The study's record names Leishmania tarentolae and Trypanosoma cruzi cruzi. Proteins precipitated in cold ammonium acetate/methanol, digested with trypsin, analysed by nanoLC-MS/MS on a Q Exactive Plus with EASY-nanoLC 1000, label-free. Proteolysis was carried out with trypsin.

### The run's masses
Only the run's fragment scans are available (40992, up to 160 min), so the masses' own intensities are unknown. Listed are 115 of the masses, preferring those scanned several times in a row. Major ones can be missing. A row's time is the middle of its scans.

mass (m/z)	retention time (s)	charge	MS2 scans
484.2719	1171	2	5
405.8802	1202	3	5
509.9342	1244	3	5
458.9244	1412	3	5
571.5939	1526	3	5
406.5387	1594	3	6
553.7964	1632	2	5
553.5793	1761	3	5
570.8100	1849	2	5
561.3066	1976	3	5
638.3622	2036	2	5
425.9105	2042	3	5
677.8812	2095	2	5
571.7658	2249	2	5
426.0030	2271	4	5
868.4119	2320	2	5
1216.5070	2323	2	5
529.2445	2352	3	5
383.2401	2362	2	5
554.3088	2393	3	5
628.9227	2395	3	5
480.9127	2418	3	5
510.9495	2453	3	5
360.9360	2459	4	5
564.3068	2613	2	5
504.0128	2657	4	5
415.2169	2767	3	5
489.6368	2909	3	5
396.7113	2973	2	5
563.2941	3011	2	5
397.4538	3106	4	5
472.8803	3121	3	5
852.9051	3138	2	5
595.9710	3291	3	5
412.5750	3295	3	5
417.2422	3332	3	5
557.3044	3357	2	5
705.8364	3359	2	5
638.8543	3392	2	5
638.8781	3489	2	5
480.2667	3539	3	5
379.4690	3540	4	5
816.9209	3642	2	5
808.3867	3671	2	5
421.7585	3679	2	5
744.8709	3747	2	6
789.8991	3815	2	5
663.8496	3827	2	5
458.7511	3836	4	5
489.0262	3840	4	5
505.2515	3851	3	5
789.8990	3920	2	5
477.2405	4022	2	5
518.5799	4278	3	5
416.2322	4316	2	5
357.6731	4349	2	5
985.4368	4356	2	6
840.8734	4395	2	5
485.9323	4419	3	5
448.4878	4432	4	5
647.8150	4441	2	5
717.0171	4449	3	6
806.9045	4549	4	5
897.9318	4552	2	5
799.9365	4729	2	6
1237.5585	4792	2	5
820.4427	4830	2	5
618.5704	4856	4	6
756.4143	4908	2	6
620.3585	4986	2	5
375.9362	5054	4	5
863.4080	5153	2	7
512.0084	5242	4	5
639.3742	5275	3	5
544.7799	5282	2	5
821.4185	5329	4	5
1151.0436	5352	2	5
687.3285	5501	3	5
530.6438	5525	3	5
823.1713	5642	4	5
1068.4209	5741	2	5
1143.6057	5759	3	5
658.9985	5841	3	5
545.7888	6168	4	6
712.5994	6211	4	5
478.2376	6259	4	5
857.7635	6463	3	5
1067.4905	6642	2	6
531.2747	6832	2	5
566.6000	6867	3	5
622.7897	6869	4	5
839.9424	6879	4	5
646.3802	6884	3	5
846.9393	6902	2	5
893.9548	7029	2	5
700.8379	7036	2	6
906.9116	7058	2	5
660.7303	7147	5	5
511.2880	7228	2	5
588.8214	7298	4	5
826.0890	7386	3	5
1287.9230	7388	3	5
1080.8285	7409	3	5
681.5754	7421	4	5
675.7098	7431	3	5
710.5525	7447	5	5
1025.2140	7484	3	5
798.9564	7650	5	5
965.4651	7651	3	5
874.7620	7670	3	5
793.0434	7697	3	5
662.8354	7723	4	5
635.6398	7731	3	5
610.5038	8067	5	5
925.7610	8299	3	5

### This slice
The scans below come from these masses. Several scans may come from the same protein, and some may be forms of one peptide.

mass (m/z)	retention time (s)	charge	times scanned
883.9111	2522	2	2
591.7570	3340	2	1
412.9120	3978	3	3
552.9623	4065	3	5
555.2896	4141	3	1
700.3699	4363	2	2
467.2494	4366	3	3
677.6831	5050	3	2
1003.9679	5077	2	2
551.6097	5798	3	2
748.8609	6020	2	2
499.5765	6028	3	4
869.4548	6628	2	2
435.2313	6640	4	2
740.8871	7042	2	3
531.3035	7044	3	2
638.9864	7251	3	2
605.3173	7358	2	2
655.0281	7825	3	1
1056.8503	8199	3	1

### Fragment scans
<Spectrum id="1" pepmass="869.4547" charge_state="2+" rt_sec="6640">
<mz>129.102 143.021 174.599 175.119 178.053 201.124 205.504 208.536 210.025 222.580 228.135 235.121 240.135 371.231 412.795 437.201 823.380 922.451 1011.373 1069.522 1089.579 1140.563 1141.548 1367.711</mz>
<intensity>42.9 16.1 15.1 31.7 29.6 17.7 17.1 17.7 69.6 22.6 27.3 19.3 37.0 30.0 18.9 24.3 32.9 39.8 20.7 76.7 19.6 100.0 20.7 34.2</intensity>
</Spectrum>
Identified fragments: y_1 at 175.119, internal LN at 228.135, b_2-H2O at 240.135, b_3 at 371.231, y_3 at 437.201, y_6 at 823.380, y_7 at 922.451, y_8 at 1069.522, y_9 at 1140.563
Candidates, best first:
1. EKLNLAFVKEEMMR, probability 0.99
From: Uncharacterized protein (LtaPh_3215351, A0A640KQ23)

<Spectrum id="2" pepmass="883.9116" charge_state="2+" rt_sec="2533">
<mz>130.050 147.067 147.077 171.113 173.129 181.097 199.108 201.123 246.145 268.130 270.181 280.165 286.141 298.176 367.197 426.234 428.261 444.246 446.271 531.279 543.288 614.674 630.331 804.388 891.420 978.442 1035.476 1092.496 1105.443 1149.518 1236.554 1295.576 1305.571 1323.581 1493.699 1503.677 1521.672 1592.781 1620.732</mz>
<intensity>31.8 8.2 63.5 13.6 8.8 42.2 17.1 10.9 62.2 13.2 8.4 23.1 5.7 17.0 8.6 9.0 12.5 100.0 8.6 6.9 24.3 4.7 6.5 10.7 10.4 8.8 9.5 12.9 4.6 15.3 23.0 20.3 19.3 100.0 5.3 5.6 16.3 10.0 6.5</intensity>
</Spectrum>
Identified fragments: y_2-NH3 at 201.123, y_4-H2O at 426.234, y_4 at 444.246, y_5 at 531.279, y_7 at 804.388, b_10 at 1236.554, b_11-H2O at 1305.571, b_11 at 1323.581, b_14 at 1620.732
Candidates, best first:
1. EC(+57.02)RGFAELLC(+57.02)SPEAK, probability 0.80
From: Enoyl-coA hydratase/enoyl-coA isomerase/3-hydroxyacyl-coA dehydrogenase, putative (LtaPh_2615900, A0A640KJL9), if the peptide is right

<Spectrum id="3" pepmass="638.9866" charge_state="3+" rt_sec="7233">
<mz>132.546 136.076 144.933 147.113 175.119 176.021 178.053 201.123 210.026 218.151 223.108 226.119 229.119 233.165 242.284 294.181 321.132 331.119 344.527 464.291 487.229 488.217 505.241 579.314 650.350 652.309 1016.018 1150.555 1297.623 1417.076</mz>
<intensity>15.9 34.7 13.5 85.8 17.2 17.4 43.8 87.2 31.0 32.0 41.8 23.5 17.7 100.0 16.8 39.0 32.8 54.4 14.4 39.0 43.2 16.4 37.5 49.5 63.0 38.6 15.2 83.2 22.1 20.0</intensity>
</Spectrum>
Identified fragments: none
Candidates, best first: no reliable match

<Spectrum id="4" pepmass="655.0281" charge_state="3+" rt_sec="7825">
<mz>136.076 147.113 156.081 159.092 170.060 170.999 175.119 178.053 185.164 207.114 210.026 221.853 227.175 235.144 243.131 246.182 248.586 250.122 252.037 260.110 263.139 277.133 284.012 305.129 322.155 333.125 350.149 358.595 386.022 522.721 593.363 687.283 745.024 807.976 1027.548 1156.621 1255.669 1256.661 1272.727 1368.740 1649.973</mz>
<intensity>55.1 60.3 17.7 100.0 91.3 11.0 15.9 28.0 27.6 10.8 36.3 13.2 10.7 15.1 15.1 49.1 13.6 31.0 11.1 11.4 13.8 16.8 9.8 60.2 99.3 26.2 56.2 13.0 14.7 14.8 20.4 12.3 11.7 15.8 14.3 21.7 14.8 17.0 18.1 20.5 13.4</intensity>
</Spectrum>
Identified fragments: Y immonium at 136.076, y_1 at 147.113, W immonium at 159.092, internal YV-CO at 235.144, internal LE at 243.131, y_2 at 246.182, internal YV at 263.139, a_2 at 322.155, b_2 at 350.149, y_5 at 593.363, b_10 at 1255.669, y_11 at 1272.727
Candidates, best first:
1. WYVLEPTIRPDYAIVK, probability 0.90
From: Succinyl-CoA:3-ketoacid-coenzyme A transferase (LtaPh_3325600, A0A640KWV1)

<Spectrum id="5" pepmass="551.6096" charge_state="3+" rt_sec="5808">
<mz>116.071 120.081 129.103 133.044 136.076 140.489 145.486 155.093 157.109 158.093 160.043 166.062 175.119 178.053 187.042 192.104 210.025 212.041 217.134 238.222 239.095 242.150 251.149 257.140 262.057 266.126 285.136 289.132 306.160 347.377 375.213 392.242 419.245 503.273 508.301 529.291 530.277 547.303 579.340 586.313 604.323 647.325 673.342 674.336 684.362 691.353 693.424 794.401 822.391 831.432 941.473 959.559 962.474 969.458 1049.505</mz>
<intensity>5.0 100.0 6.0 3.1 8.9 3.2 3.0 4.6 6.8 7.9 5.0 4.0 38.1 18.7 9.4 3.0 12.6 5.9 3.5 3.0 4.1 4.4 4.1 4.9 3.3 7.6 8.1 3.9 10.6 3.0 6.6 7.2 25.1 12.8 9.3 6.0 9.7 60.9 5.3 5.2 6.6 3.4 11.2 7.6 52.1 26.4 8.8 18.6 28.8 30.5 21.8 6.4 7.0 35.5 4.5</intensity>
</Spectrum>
Identified fragments: F immonium at 120.081, y_1-H2O at 157.109, y_1-NH3 at 158.093, y_1 at 175.119, internal QL at 242.150, internal FH-CO at 257.140, internal HQ at 266.126, internal FH at 285.136, y_2-NH3 at 289.132, y_2 at 306.160, b_3 at 375.213, y_3 at 419.245, b_4 at 503.273, y_4-H2O at 529.291, y_4-NH3 at 530.277, y_4 at 547.303, b_5-H2O at 586.313, b_5 at 604.323, b_6-H2O at 673.342, b_11^2 at 674.336, y_5 at 684.362, b_6 at 691.353, a_7 at 794.401, b_7 at 822.391, y_6 at 831.432, a_8 at 941.473, y_7 at 962.474, b_8 at 969.458, y_8 at 1049.505
Candidates, best first:
1. RFAQTSMFHQLMR, probability 0.99
From: Uncharacterized protein (LtaPh_3215351, A0A640KQ23)

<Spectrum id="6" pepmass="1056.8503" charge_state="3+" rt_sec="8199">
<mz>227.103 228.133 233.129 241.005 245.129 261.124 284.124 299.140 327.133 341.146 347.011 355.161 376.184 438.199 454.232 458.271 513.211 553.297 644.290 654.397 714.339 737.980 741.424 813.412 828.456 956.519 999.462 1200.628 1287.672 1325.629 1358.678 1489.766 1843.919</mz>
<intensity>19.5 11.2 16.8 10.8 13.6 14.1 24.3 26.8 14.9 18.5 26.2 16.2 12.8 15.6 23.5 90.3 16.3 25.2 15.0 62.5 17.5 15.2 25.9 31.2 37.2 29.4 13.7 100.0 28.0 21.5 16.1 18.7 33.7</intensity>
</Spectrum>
Identified fragments: internal PE at 227.103, internal NL at 228.133, internal PY-CO at 233.129, internal PF at 245.129, internal PY at 261.124, internal PEG at 284.124, a_2 at 299.140, b_2 at 327.133, internal PEN at 341.146, internal PEGA at 355.161, internal PENL at 454.232, y_4 at 458.271, b_3 at 513.211, internal PENLV at 553.297, y_6 at 654.397, y_7 at 741.424, y_8 at 828.456, y_9 at 956.519, y_11 at 1200.628, y_12 at 1287.672, b_10 at 1325.629, y_14 at 1489.766, y_18 at 1843.919
Candidates, best first:
1. YYWPYPENLVPEGATTSPFQSSPVPSVR, probability 0.90
From: Uncharacterized protein (LtaPh_2409400, A0A640KIQ3)

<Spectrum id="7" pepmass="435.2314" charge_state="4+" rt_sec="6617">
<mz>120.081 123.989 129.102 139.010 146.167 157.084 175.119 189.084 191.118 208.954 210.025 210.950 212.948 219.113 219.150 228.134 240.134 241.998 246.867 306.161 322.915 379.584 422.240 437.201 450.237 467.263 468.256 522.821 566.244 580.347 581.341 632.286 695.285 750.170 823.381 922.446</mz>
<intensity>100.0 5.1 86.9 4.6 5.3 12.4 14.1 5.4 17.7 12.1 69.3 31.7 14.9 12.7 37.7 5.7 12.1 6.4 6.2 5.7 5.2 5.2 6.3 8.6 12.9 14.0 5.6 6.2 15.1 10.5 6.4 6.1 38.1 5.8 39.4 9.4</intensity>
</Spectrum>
The same neutral mass as scan 1, at another charge and at about the same time. The peaks in common include that scan's y_1, y_3, y_6 and y_7.
Identified fragments: F immonium at 120.081, y_1 at 175.119, internal AF-CO at 191.118, internal AF at 219.113, internal LN at 228.134, b_2-H2O at 240.134, y_2 at 306.161, y_3 at 437.201, b_4-H2O at 467.263, y_4 at 566.244, b_5-H2O at 580.347, y_5 at 695.285, y_6 at 823.381, y_7 at 922.446
Candidates, best first:
1. EKLNLAFVKEEMMR, probability 0.99
From: Uncharacterized protein (LtaPh_3215351, A0A640KQ23)

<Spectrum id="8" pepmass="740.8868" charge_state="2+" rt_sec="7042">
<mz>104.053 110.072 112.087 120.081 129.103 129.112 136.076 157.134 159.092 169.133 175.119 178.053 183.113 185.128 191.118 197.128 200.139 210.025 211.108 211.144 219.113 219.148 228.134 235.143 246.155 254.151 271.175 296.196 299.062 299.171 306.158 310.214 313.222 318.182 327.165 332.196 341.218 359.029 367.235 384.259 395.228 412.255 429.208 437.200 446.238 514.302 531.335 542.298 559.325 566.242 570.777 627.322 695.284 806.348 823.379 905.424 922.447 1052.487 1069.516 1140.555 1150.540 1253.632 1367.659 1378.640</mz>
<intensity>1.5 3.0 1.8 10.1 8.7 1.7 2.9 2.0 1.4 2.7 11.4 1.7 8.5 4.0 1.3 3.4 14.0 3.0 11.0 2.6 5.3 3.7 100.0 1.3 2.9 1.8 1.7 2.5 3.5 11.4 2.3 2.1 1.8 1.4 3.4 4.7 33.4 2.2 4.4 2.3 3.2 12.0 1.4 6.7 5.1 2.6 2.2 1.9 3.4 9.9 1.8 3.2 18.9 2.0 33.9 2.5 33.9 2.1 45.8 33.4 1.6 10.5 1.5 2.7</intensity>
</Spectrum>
Compared with scan 1, the neutral mass is about 257.14 Da lighter. Recurring here: scan 1's y_1, y_3, y_6, y_7, y_8 and y_9.
Identified fragments: M immonium at 104.053, R-NH3 immonium at 112.087, F immonium at 120.081, R immonium at 129.112, internal LA-CO at 157.134, y_1 at 175.119, internal LA at 185.128, internal AF-CO at 191.118, a_2 at 200.139, b_2-NH3 at 211.108, internal AF at 219.113, b_2 at 228.134, internal NLA at 299.171, y_2 at 306.158, a_3 at 313.222, internal AFV at 318.182, internal LAF at 332.196, b_3 at 341.218, a_4 at 384.259, b_4-NH3 at 395.228, b_4 at 412.255, y_3 at 437.200, internal NLAF at 446.238, b_5-NH3 at 542.298, b_5 at 559.325, y_4 at 566.242, y_9^2 at 570.777, y_10^2 at 627.322, y_5 at 695.284, y_6-NH3 at 806.348, y_6 at 823.379, y_7-NH3 at 905.424, y_7 at 922.447, y_8-NH3 at 1052.487, y_8 at 1069.516, y_9 at 1140.555, y_10 at 1253.632
Candidates, best first:
1. LNLAFVKEEMMR, probability 0.99
From: Uncharacterized protein (LtaPh_3215351, A0A640KQ23)

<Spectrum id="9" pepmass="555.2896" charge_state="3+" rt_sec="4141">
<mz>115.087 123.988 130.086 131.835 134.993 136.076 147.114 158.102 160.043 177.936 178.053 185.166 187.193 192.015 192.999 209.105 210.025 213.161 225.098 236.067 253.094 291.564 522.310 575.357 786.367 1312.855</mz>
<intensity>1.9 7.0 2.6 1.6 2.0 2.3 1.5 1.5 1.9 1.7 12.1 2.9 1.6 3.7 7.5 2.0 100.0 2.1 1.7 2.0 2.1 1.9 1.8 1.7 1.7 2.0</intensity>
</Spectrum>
Identified fragments: none
Candidates, best first: no confident match

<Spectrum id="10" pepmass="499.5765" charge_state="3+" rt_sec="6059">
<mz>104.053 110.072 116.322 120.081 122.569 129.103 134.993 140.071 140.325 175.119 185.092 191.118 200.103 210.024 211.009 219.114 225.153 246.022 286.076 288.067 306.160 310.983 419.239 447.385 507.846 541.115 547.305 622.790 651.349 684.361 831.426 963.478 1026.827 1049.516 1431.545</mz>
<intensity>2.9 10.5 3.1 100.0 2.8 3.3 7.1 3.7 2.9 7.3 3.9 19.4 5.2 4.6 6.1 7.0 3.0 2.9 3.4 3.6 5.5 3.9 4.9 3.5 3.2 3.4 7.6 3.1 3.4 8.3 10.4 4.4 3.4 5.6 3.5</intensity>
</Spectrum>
Against scan 5, this peptide measures about 156.10 Da lighter. Recurring here: scan 5's y_1, y_2, y_3, y_4, y_5, y_6 and y_8. Shifted by that mass: that scan's b_3 to 219.114 (b_2 here).
Identified fragments: M immonium at 104.053, H immonium at 110.072, F immonium at 120.081, y_1 at 175.119, a_2 at 191.118, internal AQ at 200.103, b_2 at 219.114, y_2 at 306.160, y_3 at 419.239, y_4 at 547.305, y_5 at 684.361, y_6 at 831.426, y_8 at 1049.516
Candidates, best first:
1. FAQTSMFHQLMR, probability 0.99
From: Uncharacterized protein (LtaPh_3215351, A0A640KQ23)

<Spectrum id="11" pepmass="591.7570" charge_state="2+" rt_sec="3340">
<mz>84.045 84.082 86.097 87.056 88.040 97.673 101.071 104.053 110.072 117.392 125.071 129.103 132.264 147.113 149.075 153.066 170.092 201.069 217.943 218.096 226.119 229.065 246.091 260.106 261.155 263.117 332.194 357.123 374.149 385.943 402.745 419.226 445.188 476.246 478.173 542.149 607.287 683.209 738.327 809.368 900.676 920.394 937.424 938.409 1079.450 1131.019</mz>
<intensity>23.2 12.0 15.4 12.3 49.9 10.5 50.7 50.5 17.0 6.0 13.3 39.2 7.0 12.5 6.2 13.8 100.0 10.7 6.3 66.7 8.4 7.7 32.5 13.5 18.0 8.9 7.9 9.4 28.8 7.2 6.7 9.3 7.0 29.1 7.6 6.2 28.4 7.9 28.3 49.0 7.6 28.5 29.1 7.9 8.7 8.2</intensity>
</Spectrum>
Identified fragments: Q-NH3 immonium at 84.045, K-NH3 immonium at 84.082, a_1 at 87.056, Q immonium at 101.071, M immonium at 104.053, y_1-H2O at 129.103, y_1 at 147.113, a_2 at 218.096, b_2-NH3 at 229.065, b_2 at 246.091, internal MQ at 260.106, y_2 at 261.155, y_3 at 332.194, b_3-NH3 at 357.123, b_3 at 374.149, y_4 at 419.226, b_4 at 445.188, y_5 at 476.246, y_6 at 607.287, y_7 at 738.327, y_8 at 809.368, y_9-NH3 at 920.394, y_9 at 937.424
Candidates, best first:
1. NMQAMMGSANK, probability 0.99
From: Actin (LtaPh_0412100, A0A640K9C6)

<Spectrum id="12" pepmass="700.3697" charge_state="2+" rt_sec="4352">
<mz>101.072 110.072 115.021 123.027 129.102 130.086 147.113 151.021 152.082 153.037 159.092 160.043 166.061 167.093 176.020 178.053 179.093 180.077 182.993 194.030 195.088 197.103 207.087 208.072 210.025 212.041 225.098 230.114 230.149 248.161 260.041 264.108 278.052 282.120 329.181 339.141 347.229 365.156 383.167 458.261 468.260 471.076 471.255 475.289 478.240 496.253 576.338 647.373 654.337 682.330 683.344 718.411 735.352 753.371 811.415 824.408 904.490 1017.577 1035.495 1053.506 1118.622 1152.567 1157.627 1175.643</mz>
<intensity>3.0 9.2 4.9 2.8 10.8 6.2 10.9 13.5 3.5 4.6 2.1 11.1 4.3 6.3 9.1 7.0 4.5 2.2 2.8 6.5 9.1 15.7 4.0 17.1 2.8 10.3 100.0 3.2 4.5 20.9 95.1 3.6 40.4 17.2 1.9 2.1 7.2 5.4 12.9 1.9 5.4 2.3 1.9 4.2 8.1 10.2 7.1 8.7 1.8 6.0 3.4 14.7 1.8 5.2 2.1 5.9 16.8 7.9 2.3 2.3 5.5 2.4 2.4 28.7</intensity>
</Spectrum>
Identified fragments: Q immonium at 101.072, H immonium at 110.072, y_1-H2O at 129.102, y_1-NH3 at 130.086, y_1 at 147.113, W immonium at 159.092, internal HG-CO at 167.093, internal HG at 195.088, a_2 at 197.103, b_2-H2O at 207.087, b_2 at 225.098, internal TQ at 230.114, y_2-H2O at 230.149, y_2 at 248.161, b_3-H2O at 264.108, b_3 at 282.120, internal TQV at 329.181, y_3 at 347.229, b_4-H2O at 365.156, b_4 at 383.167, y_4-NH3 at 458.261, a_5 at 468.260, y_4 at 475.289, b_5-H2O at 478.240, b_5 at 496.253, y_5 at 576.338, y_6 at 647.373, a_6 at 654.337, b_6 at 682.330, y_7 at 718.411, b_7-H2O at 735.352, b_7 at 753.371, b_8 at 824.408, y_8 at 904.490, y_9 at 1017.577, b_10-H2O at 1035.495, b_10 at 1053.506, y_10 at 1118.622, y_11-H2O at 1157.627, y_11 at 1175.643
Candidates, best first:
1. SHGTLWAATQVTK, probability 0.99
From: Uncharacterized protein (LtaPh_3215351, A0A640KQ23)

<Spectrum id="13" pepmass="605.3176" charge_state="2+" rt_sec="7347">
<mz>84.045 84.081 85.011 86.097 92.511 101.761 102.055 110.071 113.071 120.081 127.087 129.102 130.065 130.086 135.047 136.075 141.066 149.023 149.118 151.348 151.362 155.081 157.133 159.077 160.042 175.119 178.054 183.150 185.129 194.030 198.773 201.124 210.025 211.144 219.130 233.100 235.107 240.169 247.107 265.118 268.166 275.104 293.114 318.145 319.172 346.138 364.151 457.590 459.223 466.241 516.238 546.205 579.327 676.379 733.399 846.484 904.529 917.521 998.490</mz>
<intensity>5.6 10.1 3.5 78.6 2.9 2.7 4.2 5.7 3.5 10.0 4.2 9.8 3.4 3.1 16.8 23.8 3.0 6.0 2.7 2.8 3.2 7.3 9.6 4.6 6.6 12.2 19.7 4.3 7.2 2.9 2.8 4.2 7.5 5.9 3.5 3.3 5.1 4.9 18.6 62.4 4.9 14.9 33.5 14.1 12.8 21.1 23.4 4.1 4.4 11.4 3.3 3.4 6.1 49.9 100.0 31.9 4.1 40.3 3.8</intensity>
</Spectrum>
Identified fragments: E-H2O immonium at 84.045, L/I immonium at 86.097, a_1 at 102.055, F immonium at 120.081, internal GP-CO at 127.087, Y immonium at 136.075, internal GP at 155.081, internal AL-CO at 157.133, y_1 at 175.119, internal PL-CO at 183.150, internal AL at 185.129, internal PL at 211.144, internal YA at 235.107, a_2 at 265.118, internal LGP at 268.166, b_2-H2O at 275.104, b_2 at 293.114, y_3 at 319.172, b_3-H2O at 346.138, b_3 at 364.151, b_4-H2O at 459.223, y_4 at 466.241, y_5 at 579.327, y_6 at 676.379, y_7 at 733.399, y_8 at 846.484, y_9 at 917.521
Candidates, best first:
1. EYALGPLFGSR, probability 0.99
From: Uncharacterized protein (LtaPh_2409400, A0A640KIQ3)

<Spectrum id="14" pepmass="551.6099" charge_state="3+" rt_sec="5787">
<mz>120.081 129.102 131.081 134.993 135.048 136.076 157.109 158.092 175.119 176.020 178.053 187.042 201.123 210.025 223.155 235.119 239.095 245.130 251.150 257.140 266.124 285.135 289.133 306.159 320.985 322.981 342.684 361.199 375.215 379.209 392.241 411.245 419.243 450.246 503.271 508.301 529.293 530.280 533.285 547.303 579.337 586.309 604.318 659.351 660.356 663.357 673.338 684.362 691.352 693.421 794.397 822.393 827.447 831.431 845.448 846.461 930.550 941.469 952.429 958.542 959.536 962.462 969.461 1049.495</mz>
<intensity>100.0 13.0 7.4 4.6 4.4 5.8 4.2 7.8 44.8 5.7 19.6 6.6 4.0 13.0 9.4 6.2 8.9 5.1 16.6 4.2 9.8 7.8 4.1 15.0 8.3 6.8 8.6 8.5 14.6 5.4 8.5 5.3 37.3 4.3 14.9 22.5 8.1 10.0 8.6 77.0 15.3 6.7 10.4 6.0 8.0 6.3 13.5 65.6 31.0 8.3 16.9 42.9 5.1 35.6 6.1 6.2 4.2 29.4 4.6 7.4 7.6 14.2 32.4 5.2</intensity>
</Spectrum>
The same precursor as scan 5 and at about the same time. Recurring here: that scan's y_1, y_2, y_3, y_4, y_5, y_6, y_7 and y_8.
Identified fragments: F immonium at 120.081, y_1-H2O at 157.109, y_1-NH3 at 158.092, y_1 at 175.119, internal LM at 245.130, internal FH-CO at 257.140, internal HQ at 266.124, internal FH at 285.135, y_2-NH3 at 289.133, y_2 at 306.159, y_5^2 at 342.684, b_3 at 375.215, internal HQL at 379.209, y_3 at 419.243, b_4 at 503.271, y_4-H2O at 529.293, y_4-NH3 at 530.280, y_4 at 547.303, b_5-H2O at 586.309, b_5 at 604.318, a_6 at 663.357, b_6-H2O at 673.338, y_5 at 684.362, b_6 at 691.352, a_7 at 794.397, b_7 at 822.393, y_6 at 831.431, a_8 at 941.469, b_8-NH3 at 952.429, y_7 at 962.462, b_8 at 969.461, y_8 at 1049.495
Candidates, best first:
1. RFAQTSMFHQLMR, probability 0.99
From: Uncharacterized protein (LtaPh_3215351, A0A640KQ23)

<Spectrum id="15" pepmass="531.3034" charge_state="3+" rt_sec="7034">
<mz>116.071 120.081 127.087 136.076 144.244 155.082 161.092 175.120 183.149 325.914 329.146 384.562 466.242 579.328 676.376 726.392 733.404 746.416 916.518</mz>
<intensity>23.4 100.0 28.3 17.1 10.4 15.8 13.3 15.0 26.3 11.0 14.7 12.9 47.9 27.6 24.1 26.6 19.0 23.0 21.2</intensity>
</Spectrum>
Compared with scan 13, this peptide measures about 382.27 Da heavier. The peaks in common include scan 13's y_1, y_4, y_5, y_6 and y_7. Moved by the same mass: that scan's b_3 to 746.416 (b_6 here).
Identified fragments: F immonium at 120.081, internal GP-CO at 127.087, Y immonium at 136.076, internal GP at 155.082, y_1 at 175.120, y_4 at 466.242, y_5 at 579.328, y_6 at 676.376, y_7 at 733.404, b_6 at 746.416, b_8 at 916.518
Candidates, best first:
1. IIREYALGPLFGSR, probability 0.90
From: Uncharacterized protein (LtaPh_2409400, A0A640KIQ3)

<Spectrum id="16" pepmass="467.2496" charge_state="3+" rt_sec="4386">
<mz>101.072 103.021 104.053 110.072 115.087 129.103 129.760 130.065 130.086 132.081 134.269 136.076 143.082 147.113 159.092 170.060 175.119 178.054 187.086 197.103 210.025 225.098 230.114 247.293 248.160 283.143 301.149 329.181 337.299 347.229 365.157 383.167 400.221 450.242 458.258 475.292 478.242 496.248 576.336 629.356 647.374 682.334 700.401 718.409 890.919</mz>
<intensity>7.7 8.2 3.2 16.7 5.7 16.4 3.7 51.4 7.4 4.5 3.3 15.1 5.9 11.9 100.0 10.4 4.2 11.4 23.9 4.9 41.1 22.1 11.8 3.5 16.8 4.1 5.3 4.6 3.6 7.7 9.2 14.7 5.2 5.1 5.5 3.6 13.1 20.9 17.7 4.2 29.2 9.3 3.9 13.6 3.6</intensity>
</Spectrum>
The same neutral mass as scan 12, at another charge. Recurring here: that scan's b_6, y_1, y_2, y_3, y_4, y_5, y_6 and y_7.
Identified fragments: Q immonium at 101.072, H immonium at 110.072, internal AA-CO at 115.087, y_1-H2O at 129.103, y_1-NH3 at 130.086, internal AA at 143.082, y_1 at 147.113, W immonium at 159.092, a_2 at 197.103, b_2 at 225.098, internal TQ at 230.114, y_2 at 248.160, internal ATQ-H2O at 283.143, internal ATQ at 301.149, internal TQV at 329.181, y_3 at 347.229, b_4-H2O at 365.157, b_4 at 383.167, internal ATQV at 400.221, y_4-NH3 at 458.258, y_4 at 475.292, b_5-H2O at 478.242, b_5 at 496.248, y_5 at 576.336, y_6-H2O at 629.356, y_6 at 647.374, b_6 at 682.334, y_7-H2O at 700.401, y_7 at 718.409
Candidates, best first:
1. SHGTLWAATQVTK, probability 0.99
From: Uncharacterized protein (LtaPh_3215351, A0A640KQ23)

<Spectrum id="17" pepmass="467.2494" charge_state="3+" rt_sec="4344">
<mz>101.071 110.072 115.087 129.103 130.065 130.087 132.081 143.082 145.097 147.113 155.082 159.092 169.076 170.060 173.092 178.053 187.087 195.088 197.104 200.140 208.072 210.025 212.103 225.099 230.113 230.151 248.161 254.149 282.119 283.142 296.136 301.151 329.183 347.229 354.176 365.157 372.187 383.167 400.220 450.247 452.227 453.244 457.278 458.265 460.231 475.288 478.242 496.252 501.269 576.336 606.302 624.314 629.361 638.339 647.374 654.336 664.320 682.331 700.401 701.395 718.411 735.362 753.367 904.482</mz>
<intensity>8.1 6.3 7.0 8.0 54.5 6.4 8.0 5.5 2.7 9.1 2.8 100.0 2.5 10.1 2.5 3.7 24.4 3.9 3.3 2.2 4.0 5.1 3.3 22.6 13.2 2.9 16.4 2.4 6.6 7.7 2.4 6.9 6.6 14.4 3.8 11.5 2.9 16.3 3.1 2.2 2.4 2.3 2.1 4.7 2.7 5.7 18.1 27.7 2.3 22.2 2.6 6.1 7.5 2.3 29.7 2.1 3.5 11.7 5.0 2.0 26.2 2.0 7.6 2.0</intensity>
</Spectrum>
The same precursor as scan 16. Shared peaks include that scan's b_6, y_1, y_2, y_3, y_4, y_5, y_6 and y_7.
Identified fragments: Q immonium at 101.071, H immonium at 110.072, internal AA-CO at 115.087, y_1-H2O at 129.103, y_1-NH3 at 130.087, internal AA at 143.082, internal AT-CO at 145.097, y_1 at 147.113, internal AT-H2O at 155.082, W immonium at 159.092, internal AT at 173.092, internal HG at 195.088, a_2 at 197.104, internal TQ-H2O at 212.103, b_2 at 225.099, internal TQ at 230.113, y_2-H2O at 230.151, y_2 at 248.161, b_3 at 282.119, internal ATQ-H2O at 283.142, internal HGT at 296.136, internal ATQ at 301.151, internal TQV at 329.183, y_3 at 347.229, b_4-H2O at 365.157, internal AATQ at 372.187, b_4 at 383.167, internal ATQV at 400.220, y_4-H2O at 457.278, y_4-NH3 at 458.265, y_4 at 475.288, b_5-H2O at 478.242, b_5 at 496.252, y_5 at 576.336, y_6-H2O at 629.361, y_6 at 647.374, a_6 at 654.336, b_6-H2O at 664.320, b_6 at 682.331, y_7-H2O at 700.401, y_7 at 718.411, b_7-H2O at 735.362, b_7 at 753.367, y_8 at 904.482
Candidates, best first:
1. SHGTLWAATQVTK, probability 0.99
From: Uncharacterized protein (LtaPh_3215351, A0A640KQ23)

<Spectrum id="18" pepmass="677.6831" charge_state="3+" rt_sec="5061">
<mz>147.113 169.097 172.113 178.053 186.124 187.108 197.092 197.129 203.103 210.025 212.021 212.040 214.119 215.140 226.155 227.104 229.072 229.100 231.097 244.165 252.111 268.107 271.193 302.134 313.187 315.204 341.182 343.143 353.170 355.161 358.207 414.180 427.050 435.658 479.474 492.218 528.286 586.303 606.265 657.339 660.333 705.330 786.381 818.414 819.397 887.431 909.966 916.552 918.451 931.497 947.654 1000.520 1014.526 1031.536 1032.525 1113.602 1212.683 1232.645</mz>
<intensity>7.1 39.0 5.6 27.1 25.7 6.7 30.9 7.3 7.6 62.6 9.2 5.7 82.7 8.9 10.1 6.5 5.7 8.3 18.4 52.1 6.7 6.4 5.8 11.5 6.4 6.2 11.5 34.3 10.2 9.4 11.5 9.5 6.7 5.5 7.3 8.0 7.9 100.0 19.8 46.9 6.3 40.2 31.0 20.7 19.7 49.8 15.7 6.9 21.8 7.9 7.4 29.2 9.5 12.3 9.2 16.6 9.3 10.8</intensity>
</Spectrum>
Identified fragments: y_1 at 147.113, internal AP at 169.097, a_2 at 186.124, b_2-NH3 at 197.092, internal LT-H2O at 197.129, internal TE-CO at 203.103, b_2 at 214.119, internal LT at 215.140, y_2-H2O at 226.155, internal PE at 227.104, internal PM at 229.100, internal TE at 231.097, y_2 at 244.165, internal HN at 252.111, internal TEA at 302.134, y_3-NH3 at 341.182, internal PMN at 343.143, b_6^2 at 353.170, internal PEQ at 355.161, y_3 at 358.207, internal APMN at 414.180, internal PEQH at 492.218, y_5 at 586.303, internal PEQHN at 606.265, y_6 at 657.339, b_6 at 705.330, y_7 at 786.381, y_8 at 887.431, b_8 at 918.451, y_9 at 1000.520, b_9 at 1031.536, y_10 at 1113.602, y_11 at 1212.683
Candidates, best first:
1. VNPEQHNVLLTEAPMNPK, probability 0.99
From: Actin (LtaPh_0412100, A0A640K9C6)

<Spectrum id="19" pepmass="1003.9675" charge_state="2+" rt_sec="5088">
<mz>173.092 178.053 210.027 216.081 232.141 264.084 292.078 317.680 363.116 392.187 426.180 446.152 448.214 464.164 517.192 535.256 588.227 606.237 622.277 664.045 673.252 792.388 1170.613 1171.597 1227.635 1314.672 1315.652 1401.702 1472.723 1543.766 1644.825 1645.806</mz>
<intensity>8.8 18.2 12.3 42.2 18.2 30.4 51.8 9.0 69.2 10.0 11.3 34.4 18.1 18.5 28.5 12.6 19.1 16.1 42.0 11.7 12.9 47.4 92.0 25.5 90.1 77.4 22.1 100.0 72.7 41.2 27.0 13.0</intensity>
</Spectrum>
Identified fragments: internal AT at 173.092, y_2 at 232.141, a_2 at 264.084, b_2 at 292.078, b_3 at 363.116, b_4-H2O at 446.152, y_4 at 448.214, b_4 at 464.164, b_5-H2O at 517.192, y_5 at 535.256, b_6-H2O at 588.227, b_6 at 606.237, y_6 at 622.277, y_8 at 792.388, y_12 at 1170.613, y_13 at 1227.635, y_14 at 1314.672, y_15 at 1401.702, y_16 at 1472.723, y_17 at 1543.766, y_18 at 1644.825
Candidates, best first:
1. C(+57.02)MATAASSGPAPIGLSSSEGR, probability 0.99
From: Uncharacterized protein (LtaPh_2409400, A0A640KIQ3)

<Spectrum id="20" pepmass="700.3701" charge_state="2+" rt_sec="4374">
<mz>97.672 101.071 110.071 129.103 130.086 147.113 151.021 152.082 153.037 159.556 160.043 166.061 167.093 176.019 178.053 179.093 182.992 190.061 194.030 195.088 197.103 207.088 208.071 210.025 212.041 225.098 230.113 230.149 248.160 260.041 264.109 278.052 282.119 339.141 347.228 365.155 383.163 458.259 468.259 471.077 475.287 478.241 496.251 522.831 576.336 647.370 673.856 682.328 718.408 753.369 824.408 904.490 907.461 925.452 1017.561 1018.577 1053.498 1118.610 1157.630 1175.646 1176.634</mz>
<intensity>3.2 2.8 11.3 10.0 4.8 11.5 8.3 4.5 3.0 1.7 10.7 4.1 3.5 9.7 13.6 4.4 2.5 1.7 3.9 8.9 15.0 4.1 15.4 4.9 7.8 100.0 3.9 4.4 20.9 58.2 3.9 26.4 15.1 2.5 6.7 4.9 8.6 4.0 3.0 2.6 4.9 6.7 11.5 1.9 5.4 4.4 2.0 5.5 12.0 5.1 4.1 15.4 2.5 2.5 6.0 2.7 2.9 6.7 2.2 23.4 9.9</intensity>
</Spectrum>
Same neutral mass as scan 17, at another charge. The peaks in common include scan 17's y_1, y_2, y_3, y_4, y_5, y_6, y_7 and y_8.
Identified fragments: Q immonium at 101.071, H immonium at 110.071, y_1-H2O at 129.103, y_1-NH3 at 130.086, y_1 at 147.113, internal HG-CO at 167.093, internal HG at 195.088, a_2 at 197.103, b_2-H2O at 207.088, b_2 at 225.098, internal TQ at 230.113, y_2-H2O at 230.149, y_2 at 248.160, b_3-H2O at 264.109, b_3 at 282.119, y_3 at 347.228, b_4-H2O at 365.155, b_4 at 383.163, y_4-NH3 at 458.259, a_5 at 468.259, y_4 at 475.287, b_5-H2O at 478.241, b_5 at 496.251, y_5 at 576.336, y_6 at 647.370, b_6 at 682.328, y_7 at 718.408, b_7 at 753.369, b_8 at 824.408, y_8 at 904.490, b_9 at 925.452, y_9 at 1017.561, b_10 at 1053.498, y_10 at 1118.610, y_11-H2O at 1157.630, y_11 at 1175.646
Candidates, best first:
1. SHGTLWAATQVTK, probability 0.99
From: Uncharacterized protein (LtaPh_3215351, A0A640KQ23)

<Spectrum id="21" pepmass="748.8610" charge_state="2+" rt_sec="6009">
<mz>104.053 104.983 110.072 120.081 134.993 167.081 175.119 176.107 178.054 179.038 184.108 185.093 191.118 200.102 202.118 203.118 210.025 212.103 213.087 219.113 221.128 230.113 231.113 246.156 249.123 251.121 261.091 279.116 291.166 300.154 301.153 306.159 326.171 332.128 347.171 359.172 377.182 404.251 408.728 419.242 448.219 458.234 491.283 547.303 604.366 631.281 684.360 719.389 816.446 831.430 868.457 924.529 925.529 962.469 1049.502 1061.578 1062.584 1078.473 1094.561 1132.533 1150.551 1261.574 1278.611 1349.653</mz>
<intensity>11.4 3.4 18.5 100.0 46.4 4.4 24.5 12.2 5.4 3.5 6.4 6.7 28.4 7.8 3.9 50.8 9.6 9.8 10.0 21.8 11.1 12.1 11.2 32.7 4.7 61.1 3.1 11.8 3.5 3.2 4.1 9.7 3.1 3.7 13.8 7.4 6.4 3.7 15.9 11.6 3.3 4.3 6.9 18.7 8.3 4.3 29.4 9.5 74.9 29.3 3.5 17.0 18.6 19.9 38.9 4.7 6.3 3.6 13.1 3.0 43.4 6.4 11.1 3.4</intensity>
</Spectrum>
Same neutral mass as scan 10, in a different charge state. Recurring here: scan 10's b_2, y_1, y_2, y_3, y_4, y_5, y_6 and y_8.
Identified fragments: M immonium at 104.053, H immonium at 110.072, F immonium at 120.081, y_1 at 175.119, a_2 at 191.118, internal AQ at 200.102, internal QT-CO at 202.118, internal QT-H2O at 212.103, b_2 at 219.113, internal QT at 230.113, internal MF-CO at 251.121, internal MF at 279.116, internal AQT at 301.153, y_2 at 306.159, b_3 at 347.171, y_3 at 419.242, b_4 at 448.219, y_4 at 547.303, y_5 at 684.360, y_6 at 831.430, y_7 at 962.469, y_8 at 1049.502, b_9 at 1078.473, y_9-H2O at 1132.533, y_9 at 1150.551, y_10-NH3 at 1261.574, y_10 at 1278.611, y_11 at 1349.653
Candidates, best first:
1. FAQTSMFHQLMR, probability 0.99
From: Uncharacterized protein (LtaPh_3215351, A0A640KQ23)
Probable co-eluting peptide: FTQMMEAVEIHPLQKPDAR [z=3] - y_2 at 246.156, b_2 at 249.123, b_3 at 377.182, y_4 at 458.234, y_8 at 924.529, y_9 at 1061.578

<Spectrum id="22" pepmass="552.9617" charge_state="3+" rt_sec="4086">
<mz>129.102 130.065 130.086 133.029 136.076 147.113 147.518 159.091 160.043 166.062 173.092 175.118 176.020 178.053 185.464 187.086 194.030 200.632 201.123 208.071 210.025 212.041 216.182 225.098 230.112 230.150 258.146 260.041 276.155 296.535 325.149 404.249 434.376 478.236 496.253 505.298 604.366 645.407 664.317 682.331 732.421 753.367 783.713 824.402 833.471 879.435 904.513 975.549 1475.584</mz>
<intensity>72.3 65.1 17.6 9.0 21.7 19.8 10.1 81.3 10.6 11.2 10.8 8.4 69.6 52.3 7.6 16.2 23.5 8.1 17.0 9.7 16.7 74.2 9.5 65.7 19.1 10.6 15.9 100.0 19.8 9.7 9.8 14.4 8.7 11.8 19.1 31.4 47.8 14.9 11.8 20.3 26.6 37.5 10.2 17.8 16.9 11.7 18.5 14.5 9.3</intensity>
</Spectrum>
Compared with scan 16, this peptide measures about 257.14 Da heavier. Recurring here: that scan's b_2, b_5, b_6 and y_1. Moved by the same mass: that scan's y_2 to 505.298 (y_4 here), y_3 to 604.366 (y_5 here), y_4 to 732.421 (y_6 here), y_5 to 833.471 (y_7 here), y_6 to 904.513 (y_8 here).
Identified fragments: y_1-H2O at 129.102, y_1-NH3 at 130.086, y_1 at 147.113, W immonium at 159.091, internal AT at 173.092, internal VT at 201.123, b_2 at 225.098, internal TQ at 230.112, internal TK at 230.150, y_2-H2O at 258.146, y_2 at 276.155, y_3 at 404.249, b_5-H2O at 478.236, b_5 at 496.253, y_4 at 505.298, y_5 at 604.366, b_6-H2O at 664.317, b_6 at 682.331, y_6 at 732.421, b_7 at 753.367, b_8 at 824.402, y_7 at 833.471, y_8 at 904.513, y_9 at 975.549
Candidates, best first:
1. SHGTLWAATQVTKEK, probability 0.99
From: Uncharacterized protein (LtaPh_3215351, A0A640KQ23)

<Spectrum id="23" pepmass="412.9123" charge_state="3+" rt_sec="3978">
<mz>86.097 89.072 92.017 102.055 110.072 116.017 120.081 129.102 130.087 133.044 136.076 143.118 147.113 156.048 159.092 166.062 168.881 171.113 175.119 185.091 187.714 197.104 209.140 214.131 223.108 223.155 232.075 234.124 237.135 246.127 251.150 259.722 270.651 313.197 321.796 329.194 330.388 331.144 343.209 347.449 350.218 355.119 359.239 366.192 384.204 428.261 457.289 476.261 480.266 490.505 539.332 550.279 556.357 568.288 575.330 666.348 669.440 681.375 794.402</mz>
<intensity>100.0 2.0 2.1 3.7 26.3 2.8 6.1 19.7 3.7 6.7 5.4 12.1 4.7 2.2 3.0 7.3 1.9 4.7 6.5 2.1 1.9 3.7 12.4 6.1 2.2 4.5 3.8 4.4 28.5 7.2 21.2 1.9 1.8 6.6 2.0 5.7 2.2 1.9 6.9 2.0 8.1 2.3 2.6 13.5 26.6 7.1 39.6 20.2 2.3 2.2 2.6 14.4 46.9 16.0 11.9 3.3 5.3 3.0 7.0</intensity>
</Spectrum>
Identified fragments: L/I immonium at 86.097, H immonium at 110.072, F immonium at 120.081, y_1-H2O at 129.102, y_1-NH3 at 130.087, y_1 at 147.113, internal PS at 185.091, a_2 at 209.140, internal GR at 214.131, b_2 at 237.135, internal VGR at 313.197, b_3-H2O at 366.192, b_3 at 384.204, y_4 at 457.289, y_5-NH3 at 539.332, b_5-H2O at 550.279, y_5 at 556.357, b_5 at 568.288, y_6 at 669.440, b_6 at 681.375
Candidates, best first:
1. HVFPSIVGRPK, probability 0.99
From: Actin (LtaPh_0412100, A0A640K9C6)

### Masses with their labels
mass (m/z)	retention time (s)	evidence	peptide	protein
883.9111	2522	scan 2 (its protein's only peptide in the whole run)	EC(+57.02)RGFAELLC(+57.02)SPEAK (uncertain)	Enoyl-coA hydratase/enoyl-coA isomerase/3-hydroxyacyl-coA dehydrogenase, putative (A0A640KJL9), if the peptide is right (rests on one peptide)
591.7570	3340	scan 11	NMQAMMGSANK	Actin (A0A640K9C6)
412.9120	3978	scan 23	HVFPSIVGRPK	Actin (A0A640K9C6)
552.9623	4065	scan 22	SHGTLWAATQVTKEK	Uncharacterized protein (A0A640KQ23)
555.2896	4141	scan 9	not assigned	-
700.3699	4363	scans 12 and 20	SHGTLWAATQVTK	Uncharacterized protein (A0A640KQ23)
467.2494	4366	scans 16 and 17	SHGTLWAATQVTK	Uncharacterized protein (A0A640KQ23)
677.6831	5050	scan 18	VNPEQHNVLLTEAPMNPK	Actin (A0A640K9C6)
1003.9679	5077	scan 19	C(+57.02)MATAASSGPAPIGLSSSEGR	Uncharacterized protein (A0A640KIQ3)
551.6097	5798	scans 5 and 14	RFAQTSMFHQLMR	Uncharacterized protein (A0A640KQ23)
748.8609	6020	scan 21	FAQTSMFHQLMR	Uncharacterized protein (A0A640KQ23)
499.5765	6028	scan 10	FAQTSMFHQLMR	Uncharacterized protein (A0A640KQ23)
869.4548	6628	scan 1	EKLNLAFVKEEMMR	Uncharacterized protein (A0A640KQ23)
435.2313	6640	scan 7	EKLNLAFVKEEMMR	Uncharacterized protein (A0A640KQ23)
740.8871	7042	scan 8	LNLAFVKEEMMR	Uncharacterized protein (A0A640KQ23)
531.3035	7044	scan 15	IIREYALGPLFGSR	Uncharacterized protein (A0A640KIQ3)
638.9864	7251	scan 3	not assigned	-
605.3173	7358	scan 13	EYALGPLFGSR	Uncharacterized protein (A0A640KIQ3)
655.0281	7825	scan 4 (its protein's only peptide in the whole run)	WYVLEPTIRPDYAIVK	Succinyl-CoA:3-ketoacid-coenzyme A transferase (A0A640KWV1) (rests on one peptide)
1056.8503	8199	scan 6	YYWPYPENLVPEGATTSPFQSSPVPSVR	Uncharacterized protein (A0A640KIQ3)

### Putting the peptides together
- Scans 1, 5, 7, 8, 10, 12, 14, 16, 17, 20, 21 and 22: 6 peptides of Uncharacterized protein (LtaPh_3215351, A0A640KQ23). These scans cover residues 8-47 of its 147 residues.
- Scans 6, 13, 15 and 19: 4 peptides of Uncharacterized protein (LtaPh_2409400, A0A640KIQ3). These scans cover residues 71-98, 101-114 and 240-260 of its 344 residues.
- Scans 11, 18 and 23: 3 peptides of Actin (LtaPh_0412100, A0A640K9C6). These scans cover residues 29-50 and 96-113 of its 375 residues.